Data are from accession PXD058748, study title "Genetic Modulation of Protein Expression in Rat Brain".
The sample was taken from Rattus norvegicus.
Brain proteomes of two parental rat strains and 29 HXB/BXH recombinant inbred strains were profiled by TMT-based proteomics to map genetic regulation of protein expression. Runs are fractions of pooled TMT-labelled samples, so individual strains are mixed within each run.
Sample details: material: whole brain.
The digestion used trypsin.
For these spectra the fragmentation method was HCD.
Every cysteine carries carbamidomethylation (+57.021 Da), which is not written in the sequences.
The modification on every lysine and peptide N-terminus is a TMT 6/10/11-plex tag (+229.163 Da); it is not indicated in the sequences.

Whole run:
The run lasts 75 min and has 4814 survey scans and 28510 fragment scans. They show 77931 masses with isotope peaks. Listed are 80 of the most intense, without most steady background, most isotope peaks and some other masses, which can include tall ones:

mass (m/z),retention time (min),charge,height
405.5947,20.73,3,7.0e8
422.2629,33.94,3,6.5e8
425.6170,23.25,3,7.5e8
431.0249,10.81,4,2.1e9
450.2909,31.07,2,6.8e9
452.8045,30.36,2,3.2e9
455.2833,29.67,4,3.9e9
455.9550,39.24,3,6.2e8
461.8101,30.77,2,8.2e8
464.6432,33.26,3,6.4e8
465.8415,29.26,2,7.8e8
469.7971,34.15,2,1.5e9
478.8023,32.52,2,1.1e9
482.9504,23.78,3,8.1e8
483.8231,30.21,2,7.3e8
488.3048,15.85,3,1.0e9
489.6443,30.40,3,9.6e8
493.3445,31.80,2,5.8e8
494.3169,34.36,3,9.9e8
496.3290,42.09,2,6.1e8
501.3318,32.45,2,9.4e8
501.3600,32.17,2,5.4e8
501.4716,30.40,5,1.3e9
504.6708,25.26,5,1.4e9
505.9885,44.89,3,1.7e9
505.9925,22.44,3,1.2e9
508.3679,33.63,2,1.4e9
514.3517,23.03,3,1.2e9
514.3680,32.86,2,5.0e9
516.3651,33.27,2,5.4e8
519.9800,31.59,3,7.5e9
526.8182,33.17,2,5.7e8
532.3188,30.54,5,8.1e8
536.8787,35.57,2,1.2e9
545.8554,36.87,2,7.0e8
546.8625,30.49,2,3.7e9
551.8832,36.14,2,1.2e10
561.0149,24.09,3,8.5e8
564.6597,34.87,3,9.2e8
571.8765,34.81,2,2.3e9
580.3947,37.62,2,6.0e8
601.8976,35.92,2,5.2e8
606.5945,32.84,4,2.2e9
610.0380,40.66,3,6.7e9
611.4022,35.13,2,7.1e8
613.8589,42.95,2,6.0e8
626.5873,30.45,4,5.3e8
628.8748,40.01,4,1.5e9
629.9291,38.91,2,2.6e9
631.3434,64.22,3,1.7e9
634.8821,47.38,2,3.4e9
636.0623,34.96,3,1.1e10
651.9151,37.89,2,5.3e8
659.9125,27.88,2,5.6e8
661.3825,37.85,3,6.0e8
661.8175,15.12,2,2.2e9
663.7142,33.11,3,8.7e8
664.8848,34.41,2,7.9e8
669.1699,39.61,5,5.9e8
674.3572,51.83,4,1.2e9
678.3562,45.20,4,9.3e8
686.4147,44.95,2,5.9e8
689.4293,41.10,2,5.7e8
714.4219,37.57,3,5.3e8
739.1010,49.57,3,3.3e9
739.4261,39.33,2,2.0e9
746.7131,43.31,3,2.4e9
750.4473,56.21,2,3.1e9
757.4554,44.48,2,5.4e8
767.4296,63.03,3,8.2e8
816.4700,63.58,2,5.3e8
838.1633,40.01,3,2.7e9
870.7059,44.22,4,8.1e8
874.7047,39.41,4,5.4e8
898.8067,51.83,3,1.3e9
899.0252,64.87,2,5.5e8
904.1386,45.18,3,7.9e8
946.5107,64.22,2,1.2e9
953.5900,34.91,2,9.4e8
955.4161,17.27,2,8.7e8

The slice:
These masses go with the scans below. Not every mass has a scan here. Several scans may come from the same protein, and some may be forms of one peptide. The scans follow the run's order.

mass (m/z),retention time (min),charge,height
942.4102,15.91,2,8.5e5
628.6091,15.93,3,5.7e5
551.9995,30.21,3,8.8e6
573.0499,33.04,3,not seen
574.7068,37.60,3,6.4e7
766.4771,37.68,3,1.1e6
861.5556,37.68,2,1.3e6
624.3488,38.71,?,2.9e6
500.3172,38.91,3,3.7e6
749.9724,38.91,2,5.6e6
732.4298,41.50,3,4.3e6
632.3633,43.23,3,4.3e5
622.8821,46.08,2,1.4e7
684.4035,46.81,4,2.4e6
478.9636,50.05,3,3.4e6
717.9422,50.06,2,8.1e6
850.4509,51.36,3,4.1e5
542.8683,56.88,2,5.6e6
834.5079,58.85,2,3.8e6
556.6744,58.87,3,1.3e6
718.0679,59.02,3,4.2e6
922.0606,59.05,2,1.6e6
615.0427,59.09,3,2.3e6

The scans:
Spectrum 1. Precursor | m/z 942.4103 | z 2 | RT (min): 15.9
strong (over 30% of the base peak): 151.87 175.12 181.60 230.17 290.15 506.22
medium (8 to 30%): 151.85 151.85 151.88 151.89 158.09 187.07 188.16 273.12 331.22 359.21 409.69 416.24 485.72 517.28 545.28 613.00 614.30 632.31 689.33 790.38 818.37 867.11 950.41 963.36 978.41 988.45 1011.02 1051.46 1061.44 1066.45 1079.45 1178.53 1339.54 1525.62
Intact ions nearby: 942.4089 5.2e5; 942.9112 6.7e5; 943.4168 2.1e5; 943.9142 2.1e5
Peak assignments: y1 = 175.12, whole tag = 230.17, y4 = 506.22, y2 = 290.15, b1 = 359.21, b3 = 545.28, b4 = 632.31, a3 = 517.28, a1 = 331.22, b5 = 689.33, b6 = 818.37, y2-17 = 273.12, b8 = 1079.45, y12 = 1339.54, b9 = 1178.53, y9 = 1066.45, b8-18 = 1061.44, b7 = 978.41, b2 = 416.24, b4-18 = 614.30, a6 = 790.38, a8 = 1051.46, a7 = 950.41, int GE = 187.07, y1-17 = 158.09
Interpretation: EGESGECTVAESEDR [very strong]
Source protein: Biorientation of chromosomes in cell division 1-like 1 (Bod1l1, M0RC54)

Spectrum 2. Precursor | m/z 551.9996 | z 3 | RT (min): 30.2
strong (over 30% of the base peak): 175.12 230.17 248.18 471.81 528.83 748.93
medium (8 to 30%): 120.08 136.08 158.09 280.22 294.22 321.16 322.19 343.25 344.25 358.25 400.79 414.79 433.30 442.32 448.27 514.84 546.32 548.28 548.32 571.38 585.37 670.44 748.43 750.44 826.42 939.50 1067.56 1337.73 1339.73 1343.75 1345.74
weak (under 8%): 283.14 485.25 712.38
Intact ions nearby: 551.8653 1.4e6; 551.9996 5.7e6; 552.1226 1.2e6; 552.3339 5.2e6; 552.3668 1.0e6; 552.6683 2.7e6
Peak assignments: b5^2 = 528.83, whole tag = 230.17, b4^2 = 471.81, y1 = 175.12, b6^2 = 585.37, b2^2 = 358.25, F immonium = 120.08, y6 = 826.42, Y immonium = 136.08, y8 = 1067.56, b1^2 = 294.22, b3^2 = 414.79, y1-17 = 158.09, y7 = 939.50, prec-17^3 = 546.32, y2-17 = 321.16, y3 = 485.25, y5 = 712.38
Interpretation: KQINNIFYR [very strong]
Source protein: Serine/threonine-protein phosphatase 2A 56 kDa regulatory subunit (Ppp2r5c, A0A8I6A0C3)

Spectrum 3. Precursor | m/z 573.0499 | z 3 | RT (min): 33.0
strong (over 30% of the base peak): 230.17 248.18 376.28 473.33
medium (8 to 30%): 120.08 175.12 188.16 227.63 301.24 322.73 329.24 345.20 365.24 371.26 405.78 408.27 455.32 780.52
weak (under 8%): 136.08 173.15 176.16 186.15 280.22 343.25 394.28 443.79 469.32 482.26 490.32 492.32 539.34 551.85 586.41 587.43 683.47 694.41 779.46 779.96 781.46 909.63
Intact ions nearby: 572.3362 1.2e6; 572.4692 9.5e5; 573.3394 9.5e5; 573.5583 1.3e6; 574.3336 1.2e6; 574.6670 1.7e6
Peak assignments: whole tag = 230.17, y2 = 473.33, y1 = 376.28, y2-18 = 455.32, b2^2 = 322.73, b3^2 = 371.26, y5 = 780.52, b1 = 587.43, b5^2 = 469.32, y4 = 683.47, y3 = 586.41
Interpretation: KGPPVPPLPK [very strong]
Source protein: Amphiphysin (Amph, O08838)

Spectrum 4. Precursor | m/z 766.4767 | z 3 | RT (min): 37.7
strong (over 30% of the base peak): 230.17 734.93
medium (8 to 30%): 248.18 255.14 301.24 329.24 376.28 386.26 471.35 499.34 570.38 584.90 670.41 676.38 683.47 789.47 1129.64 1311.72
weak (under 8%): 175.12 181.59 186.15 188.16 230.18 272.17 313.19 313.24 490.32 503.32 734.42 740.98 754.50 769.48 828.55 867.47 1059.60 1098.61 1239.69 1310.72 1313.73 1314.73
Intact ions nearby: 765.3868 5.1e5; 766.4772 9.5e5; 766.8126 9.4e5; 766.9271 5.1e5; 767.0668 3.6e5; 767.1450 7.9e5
Peak assignments: whole tag = 230.17, y9 = 1129.64, b4 = 570.38, b2 = 386.26, b3 = 499.34, y4 = 676.38, b1 = 329.24, a1 = 301.24, b5 = 683.47, y1 = 376.28, y5 = 789.47, b8^2 = 584.90, a3 = 471.35, y2 = 490.32, b6 = 754.50, int ALAG = 313.19
Interpretation: VGIALAGKPSGVIGENK [very strong]
Source protein: Biorientation of chromosomes in cell division 1-like 1 (Bod1l1, M0RC54)

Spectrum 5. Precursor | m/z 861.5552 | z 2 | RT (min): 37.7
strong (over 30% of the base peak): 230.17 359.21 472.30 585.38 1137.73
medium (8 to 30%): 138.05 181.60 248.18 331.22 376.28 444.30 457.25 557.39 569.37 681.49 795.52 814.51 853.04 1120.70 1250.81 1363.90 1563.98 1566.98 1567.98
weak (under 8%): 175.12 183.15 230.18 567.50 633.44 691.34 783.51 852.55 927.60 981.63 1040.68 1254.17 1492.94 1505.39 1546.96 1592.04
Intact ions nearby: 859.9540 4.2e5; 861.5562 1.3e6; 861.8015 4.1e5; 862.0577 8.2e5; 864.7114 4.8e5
Peak assignments: y8 = 1137.73, b2 = 472.30, b1 = 359.21, b3 = 585.38, whole tag = 230.17, prec-17^2 = 853.04, a1 = 331.22, y9 = 1250.81, y8-17 = 1120.70, y10 = 1363.90, y4 = 457.25, int PIIK = 681.49, y5 = 814.51, a2 = 444.30, a3 = 557.39, b5 = 795.52, y8^2 = 569.37, y6 = 927.60, y1 = 175.12, prec-18^2 = 852.55, b7^2 = 633.44, y7 = 1040.68
Interpretation: ELLPIIKPQGR [very strong]
Source protein: Carbonyl reductase [NADPH] 1 (Cbr1, P47727)

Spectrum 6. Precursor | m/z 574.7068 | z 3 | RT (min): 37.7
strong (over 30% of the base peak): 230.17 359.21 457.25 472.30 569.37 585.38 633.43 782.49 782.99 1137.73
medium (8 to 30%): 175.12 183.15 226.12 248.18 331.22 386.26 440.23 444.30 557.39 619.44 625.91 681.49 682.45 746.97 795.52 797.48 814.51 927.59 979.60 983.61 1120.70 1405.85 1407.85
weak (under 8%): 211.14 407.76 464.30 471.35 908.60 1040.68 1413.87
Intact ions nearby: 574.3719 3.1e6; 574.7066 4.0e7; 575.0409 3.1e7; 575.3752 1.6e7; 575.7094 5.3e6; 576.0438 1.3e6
Same neutral mass as scan 5, in a different charge state and at about the same time. Recurring here: that scan's b7^2, y1, y4, y5, y6, y7, y8 and y8^2.
Peak assignments: b3 = 585.38, y8^2 = 569.37, y8 = 1137.73, b2 = 472.30, whole tag = 230.17, b1 = 359.21, y4 = 457.25, b7^2 = 633.43, y4-17 = 440.23, int PIIK = 681.49, b5 = 795.52, y6 = 927.59, a1 = 331.22, y9^2 = 625.91, a2 = 444.30, y5 = 814.51, y1 = 175.12, a3 = 557.39, int PQ = 226.12, y5-17 = 797.48, int LP-28 = 183.15, y8-17 = 1120.70, y10^2 = 682.45, int LP = 211.14, y5^2 = 407.76, y6^2 = 464.30, y7 = 1040.68, int IK = 471.35, b6 = 908.60
Interpretation: ELLPIIKPQGR [very strong]
Source protein: Carbonyl reductase [NADPH] 1 (Cbr1, P47727)

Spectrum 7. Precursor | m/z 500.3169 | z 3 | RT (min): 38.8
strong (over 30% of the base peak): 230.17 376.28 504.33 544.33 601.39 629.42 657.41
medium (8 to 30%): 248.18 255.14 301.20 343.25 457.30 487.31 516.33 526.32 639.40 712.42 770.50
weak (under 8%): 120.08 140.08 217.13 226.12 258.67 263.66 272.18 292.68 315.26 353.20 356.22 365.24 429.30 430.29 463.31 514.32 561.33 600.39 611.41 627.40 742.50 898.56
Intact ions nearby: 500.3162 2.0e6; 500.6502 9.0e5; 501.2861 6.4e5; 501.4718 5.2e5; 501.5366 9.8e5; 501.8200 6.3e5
Peak assignments: b3 = 544.33, y3 = 601.39, b4 = 657.41, y1 = 376.28, whole tag = 230.17, a4 = 629.42, y2 = 504.33, b2 = 457.30, a3 = 516.33, b5 = 770.50, b3-18 = 526.32, b1 = 343.25, y2-17 = 487.31, y3^2 = 301.20, y4-17 = 712.42, b4-18 = 639.40, a1 = 315.26, a2 = 429.30, a5 = 742.50, y3-17^2 = 292.68, b6 = 898.56, int QP = 226.12
Interpretation: LNSLLQPQK [very strong]
Source protein: Autophagy related 2B (Atg2b, F1MAF8)

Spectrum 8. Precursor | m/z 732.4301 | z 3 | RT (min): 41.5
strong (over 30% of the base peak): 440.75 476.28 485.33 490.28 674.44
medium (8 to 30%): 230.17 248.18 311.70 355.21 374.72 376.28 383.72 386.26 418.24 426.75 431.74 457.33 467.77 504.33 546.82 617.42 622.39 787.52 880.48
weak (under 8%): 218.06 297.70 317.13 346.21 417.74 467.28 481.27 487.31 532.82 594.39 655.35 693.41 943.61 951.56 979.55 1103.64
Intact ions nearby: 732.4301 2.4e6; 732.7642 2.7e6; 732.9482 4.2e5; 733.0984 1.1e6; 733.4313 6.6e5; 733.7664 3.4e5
Peak assignments: b7^2 = 440.75, b8^2 = 490.28, y4 = 674.44, b3 = 485.33, whole tag = 230.17, y1 = 376.28, y2 = 504.33, y5 = 787.52, b4^2 = 311.70, b4 = 622.39, b6^2 = 383.72, b6-18^2 = 374.72, b5^2 = 355.21, b7 = 880.48, b9^2 = 546.82, a3 = 457.33, b7-18^2 = 431.74, b2 = 386.26, y3 = 617.42, y7 = 943.61, a4 = 594.39, b11^2 = 655.35, int CGV = 317.13, y8 = 1103.64, b8 = 979.55, y2-17 = 487.31, b8-18^2 = 481.27, a8 = 951.56, b5-18^2 = 346.21, int CG = 218.06
Interpretation: VGVHSGNVLCGVIGLQK [very strong]
Source protein: Adenylate cyclase type 2 (Adcy2, P26769)

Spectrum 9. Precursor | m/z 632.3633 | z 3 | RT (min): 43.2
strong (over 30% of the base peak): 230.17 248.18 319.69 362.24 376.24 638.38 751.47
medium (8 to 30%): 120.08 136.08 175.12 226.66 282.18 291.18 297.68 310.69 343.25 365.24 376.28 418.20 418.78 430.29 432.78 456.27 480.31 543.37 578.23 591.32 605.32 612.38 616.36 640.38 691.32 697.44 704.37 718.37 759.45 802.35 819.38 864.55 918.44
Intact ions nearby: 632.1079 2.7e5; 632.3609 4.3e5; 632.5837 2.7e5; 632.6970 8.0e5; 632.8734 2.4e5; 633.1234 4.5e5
Peak assignments: b5^2 = 376.24, whole tag = 230.17, b4^2 = 319.69, b5 = 751.47, b4 = 638.38, y8 = 918.44, y7 = 819.38, y1 = 175.12, b4-18^2 = 310.69, b6^2 = 432.78, y6 = 691.32, y5 = 578.23, b6 = 864.55, b3^2 = 291.18, b3-18^2 = 282.18, b1 = 343.25, b2 = 480.31, y7-17 = 802.35, y4 = 418.20
Interpretation: LHTGLLLVQLCGGER [very strong]
Source protein: Dual E2 ubiquitin-conjugating enzyme/E3 ubiquitin-protein ligase BIRC6 (Birc6, A0A0G2JZ53)

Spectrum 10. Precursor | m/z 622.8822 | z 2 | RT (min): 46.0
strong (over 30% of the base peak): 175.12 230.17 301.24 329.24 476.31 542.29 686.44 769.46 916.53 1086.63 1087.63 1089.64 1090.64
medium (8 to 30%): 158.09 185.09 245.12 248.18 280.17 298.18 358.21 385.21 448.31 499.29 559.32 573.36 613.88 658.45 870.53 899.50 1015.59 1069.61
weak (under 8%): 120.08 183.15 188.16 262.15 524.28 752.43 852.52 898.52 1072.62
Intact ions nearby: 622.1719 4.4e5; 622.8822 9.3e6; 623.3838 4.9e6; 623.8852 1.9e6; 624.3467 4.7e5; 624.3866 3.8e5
Peak assignments: whole tag = 230.17, b2 = 476.31, y7 = 769.46, b1 = 329.24, y8 = 916.53, b4 = 686.44, a1 = 301.24, y5-17 = 542.29, y1 = 175.12, y5 = 559.32, a4 = 658.45, b6 = 870.53, a2 = 448.31, y5^2 = 280.17, b3 = 573.36, prec-18^2 = 613.88, y2-17 = 245.12, y3-17 = 358.21, y1-17 = 158.09, int LPS = 298.18, int PS = 185.09, y8-17 = 899.50, int PSLS = 385.21, y7-17 = 752.43, b6-18 = 852.52, y8-18 = 898.52, F immonium = 120.08, y2 = 262.15
Interpretation: VFPLPSLSR [very strong]
Source protein: NADH dehydrogenase [ubiquinone] 1 alpha subcomplex subunit 13 (Yjefn3, A0ABK0LD16)

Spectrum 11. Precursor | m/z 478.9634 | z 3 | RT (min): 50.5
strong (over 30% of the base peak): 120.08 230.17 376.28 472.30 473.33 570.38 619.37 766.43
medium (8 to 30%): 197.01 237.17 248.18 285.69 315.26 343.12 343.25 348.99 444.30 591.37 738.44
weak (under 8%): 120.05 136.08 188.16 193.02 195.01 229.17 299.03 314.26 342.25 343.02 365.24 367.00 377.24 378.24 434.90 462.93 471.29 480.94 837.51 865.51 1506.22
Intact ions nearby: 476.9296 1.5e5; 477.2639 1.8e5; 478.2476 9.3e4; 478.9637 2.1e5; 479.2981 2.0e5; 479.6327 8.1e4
Peak assignments: y2 = 473.33, b3 = 619.37, b2 = 472.30, y1 = 376.28, whole tag = 230.17, b4 = 766.43, F immonium = 120.08, y3 = 570.38, a4 = 738.44, y3^2 = 285.69, a3 = 591.37, b1 = 343.25, y2^2 = 237.17, a1 = 315.26, a2 = 444.30, b5 = 865.51, a5 = 837.51
Interpretation: LEFFVPPK [very strong]
Source protein: SH2B adapter protein 1 (Sh2b1, Q62985) (or a close relative)

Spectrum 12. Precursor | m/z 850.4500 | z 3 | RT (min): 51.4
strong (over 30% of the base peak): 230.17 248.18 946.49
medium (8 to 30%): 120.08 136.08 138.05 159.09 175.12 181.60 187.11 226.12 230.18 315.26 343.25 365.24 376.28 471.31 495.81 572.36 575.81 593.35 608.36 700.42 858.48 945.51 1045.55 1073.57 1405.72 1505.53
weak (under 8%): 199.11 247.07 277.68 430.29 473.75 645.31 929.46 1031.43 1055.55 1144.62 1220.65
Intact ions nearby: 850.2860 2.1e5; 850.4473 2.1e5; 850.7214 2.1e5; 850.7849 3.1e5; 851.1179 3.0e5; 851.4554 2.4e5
Peak assignments: whole tag = 230.17, b6 = 946.49, y10 = 945.51, b4 = 700.42, y1 = 175.12, b2 = 471.31, b1 = 343.25, F immonium = 120.08, b7 = 1045.55, y9 = 858.48, y11 = 1073.57, b3 = 572.36, a1 = 315.26, y14 = 1405.72, b6-17 = 929.46, int MD = 247.07, y12 = 1220.65, b8 = 1144.62, y11-18 = 1055.55
Interpretation: IQTQMDVVNAFQSGGSIQGALR [very strong]
Source protein: Calcium-transporting ATPase (Atp2b1, A6IG74)

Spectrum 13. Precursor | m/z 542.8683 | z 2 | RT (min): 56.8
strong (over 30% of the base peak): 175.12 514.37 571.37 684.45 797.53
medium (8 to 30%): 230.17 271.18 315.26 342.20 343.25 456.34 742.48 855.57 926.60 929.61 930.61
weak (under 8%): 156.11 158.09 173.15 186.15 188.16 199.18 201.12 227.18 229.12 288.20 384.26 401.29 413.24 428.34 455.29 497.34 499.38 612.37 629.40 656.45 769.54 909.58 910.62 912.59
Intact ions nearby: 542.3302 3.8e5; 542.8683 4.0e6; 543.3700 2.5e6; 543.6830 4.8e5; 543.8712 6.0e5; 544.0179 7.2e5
Peak assignments: b3 = 571.37, y4 = 514.37, b4 = 684.45, y1 = 175.12, b5 = 797.53, whole tag = 230.17, b1 = 343.25, y6 = 742.48, y2-17 = 271.18, a1 = 315.26, b2 = 456.34, int IDI = 342.20, y1-17 = 158.09, y5 = 629.40, int IL-28 = 199.18, y2 = 288.20, a4 = 656.45, int IDIL = 455.29, int IL = 227.18, y3-17 = 384.26, y3 = 401.29, a5 = 769.54, b6 = 910.62, y5-17 = 612.37, int ID = 229.12, y4-17 = 497.34, a2 = 428.34, int ID-28 = 201.12
Interpretation: LIDILLR [weak]; else LLDILLR [very weak]
Source protein: Dual E2 ubiquitin-conjugating enzyme/E3 ubiquitin-protein ligase BIRC6 (Birc6, A0A0G2JZ53)

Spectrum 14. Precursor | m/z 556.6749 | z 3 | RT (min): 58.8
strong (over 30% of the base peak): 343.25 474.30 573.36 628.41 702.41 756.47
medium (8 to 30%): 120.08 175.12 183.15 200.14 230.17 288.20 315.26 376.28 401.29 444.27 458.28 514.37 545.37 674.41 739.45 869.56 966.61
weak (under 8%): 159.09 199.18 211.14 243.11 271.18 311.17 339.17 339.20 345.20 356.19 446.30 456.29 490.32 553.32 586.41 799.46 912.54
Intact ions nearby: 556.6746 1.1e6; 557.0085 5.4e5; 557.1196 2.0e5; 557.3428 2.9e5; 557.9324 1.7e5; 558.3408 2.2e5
Peak assignments: b4 = 702.41, b2 = 474.30, b3 = 573.36, y6 = 756.47, b1 = 343.25, y5 = 628.41, y1 = 175.12, whole tag = 230.17, int PL-28 = 183.15, y3 = 401.29, y8 = 966.61, y6-17 = 739.45, y7 = 869.56, a4 = 674.41, y4 = 514.37, a3 = 545.37, y2 = 288.20, a1 = 315.26, int LQN = 356.19, y2-17 = 271.18, a2 = 446.30, b5 = 799.46, int PLQ = 339.20, b6 = 912.54, int PL = 211.14, int QN = 243.11, b2-18 = 456.29
Interpretation: LMVEPLQNILIR [very strong]
Source protein: Cullin 2 (Cul2, D4A0H4)

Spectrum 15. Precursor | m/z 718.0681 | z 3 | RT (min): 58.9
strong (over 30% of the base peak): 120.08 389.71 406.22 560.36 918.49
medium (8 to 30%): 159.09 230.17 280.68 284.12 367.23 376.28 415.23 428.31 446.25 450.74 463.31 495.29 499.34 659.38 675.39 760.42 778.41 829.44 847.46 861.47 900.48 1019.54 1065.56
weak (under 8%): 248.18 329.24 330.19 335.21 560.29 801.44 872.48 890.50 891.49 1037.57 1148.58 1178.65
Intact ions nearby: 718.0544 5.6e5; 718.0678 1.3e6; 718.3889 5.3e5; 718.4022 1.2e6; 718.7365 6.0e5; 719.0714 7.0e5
Peak assignments: y3 = 560.36, b7 = 918.49, F immonium = 120.08, b8 = 1065.56, whole tag = 230.17, y1 = 376.28, b3 = 499.34, y2 = 463.31, W immonium = 159.09, b6-18 = 829.44, y4 = 675.39, b2 = 428.31, b4 = 659.38, b6 = 847.46, b7-18 = 900.48, y5 = 861.47, b5 = 760.42, y3^2 = 280.68, b1 = 329.24, a7 = 890.50, a8 = 1037.57, b9 = 1178.65
Interpretation: VVACTSAFLLWDPSK [very strong]
Source protein: Flavin reductase (NADPH) (Blvrb, A0A8I5ZUN1)
Probable co-eluting peptide: HQPADLLEFALQHFTR (3+, m/z 718.06): b2 = 495.29, y4 = 560.29, b5 = 778.41, y6 = 801.44, y7 = 872.48, b6 = 891.49, y8 = 1019.54, y9 = 1148.58

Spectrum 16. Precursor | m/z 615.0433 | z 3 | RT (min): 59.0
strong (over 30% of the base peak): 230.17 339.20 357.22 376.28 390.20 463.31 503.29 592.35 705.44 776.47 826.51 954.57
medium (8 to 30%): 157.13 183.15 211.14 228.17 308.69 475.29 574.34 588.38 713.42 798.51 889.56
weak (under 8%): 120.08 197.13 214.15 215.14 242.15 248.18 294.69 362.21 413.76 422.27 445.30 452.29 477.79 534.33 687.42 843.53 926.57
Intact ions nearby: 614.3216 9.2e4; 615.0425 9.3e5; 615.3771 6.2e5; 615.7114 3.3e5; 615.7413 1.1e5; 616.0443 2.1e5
Peak assignments: b2 = 503.29, y2 = 463.31, y3 = 592.35, b5 = 826.51, int PLQ = 339.20, y4 = 705.44, b6 = 954.57, y1 = 376.28, whole tag = 230.17, b1 = 390.20, y5 = 776.47, int LP-28 = 183.15, int LP = 211.14, y3-18 = 574.34, a2 = 475.29, a3 = 588.38, a5 = 798.51, y6 = 889.56, b4 = 713.42, int LQ = 242.15, int LQ-28 = 214.15, a6 = 926.57, y2-18 = 445.30, y4-18 = 687.42, int LPLQ = 452.29, a1 = 362.21
Interpretation: CLLPLQLALESK [very strong]
Source protein: ARFGEF family member 3 (Arfgef3, A0A8I5ZMK5)

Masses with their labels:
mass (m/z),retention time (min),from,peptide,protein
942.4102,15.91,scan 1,EGESGECTVAESEDR,Bod1l1
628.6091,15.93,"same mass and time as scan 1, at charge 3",EGESGECTVAESEDR,Bod1l1
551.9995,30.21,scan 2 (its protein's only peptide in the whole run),KQINNIFYR,Ppp2r5c (rests on one peptide)
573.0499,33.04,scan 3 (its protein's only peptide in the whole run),KGPPVPPLPK,Amph (rests on one peptide)
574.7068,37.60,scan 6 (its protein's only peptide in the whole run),ELLPIIKPQGR,Cbr1 (rests on one peptide)
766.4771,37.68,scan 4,VGIALAGKPSGVIGENK,Bod1l1
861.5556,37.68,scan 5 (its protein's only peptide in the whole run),ELLPIIKPQGR,Cbr1 (rests on one peptide)
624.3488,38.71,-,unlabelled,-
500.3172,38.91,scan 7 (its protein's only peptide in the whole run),LNSLLQPQK,Atg2b (rests on one peptide)
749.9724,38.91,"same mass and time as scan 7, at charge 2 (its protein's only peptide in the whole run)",LNSLLQPQK,Atg2b (rests on one peptide)
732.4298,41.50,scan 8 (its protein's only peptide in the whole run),VGVHSGNVLCGVIGLQK,Adcy2 (rests on one peptide)
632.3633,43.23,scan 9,LHTGLLLVQLCGGER,Birc6
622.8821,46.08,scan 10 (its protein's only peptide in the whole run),VFPLPSLSR,Yjefn3 (rests on one peptide)
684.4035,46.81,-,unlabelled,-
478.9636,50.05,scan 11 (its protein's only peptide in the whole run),LEFFVPPK,Sh2b1 (or a close relative) (rests on one peptide)
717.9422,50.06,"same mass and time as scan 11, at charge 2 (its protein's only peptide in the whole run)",LEFFVPPK,Sh2b1 (or a close relative) (rests on one peptide)
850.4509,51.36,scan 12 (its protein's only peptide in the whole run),IQTQMDVVNAFQSGGSIQGALR,Atp2b1 (rests on one peptide)
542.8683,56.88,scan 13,LIDILLR (I or L uncertain),Birc6
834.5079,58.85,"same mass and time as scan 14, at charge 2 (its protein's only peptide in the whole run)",LMVEPLQNILIR,Cul2 (rests on one peptide)
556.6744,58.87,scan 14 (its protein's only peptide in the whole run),LMVEPLQNILIR,Cul2 (rests on one peptide)
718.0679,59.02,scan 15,VVACTSAFLLWDPSK,Blvrb
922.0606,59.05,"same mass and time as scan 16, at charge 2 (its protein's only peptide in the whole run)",CLLPLQLALESK,Arfgef3 (rests on one peptide)
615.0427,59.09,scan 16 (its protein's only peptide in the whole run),CLLPLQLALESK,Arfgef3 (rests on one peptide)

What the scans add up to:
- Scans 1 and 4: 2 peptides of Biorientation of chromosomes in cell division 1-like 1 (Bod1l1, M0RC54). These scans cover residues 1379-1395 and 1597-1611 of its 3039 residues.
- Scans 9 and 13: 2 peptides of Dual E2 ubiquitin-conjugating enzyme/E3 ubiquitin-protein ligase BIRC6 (Birc6, A0A0G2JZ53). These scans cover residues 2157-2171 and 3486-3492 of its 4949 residues.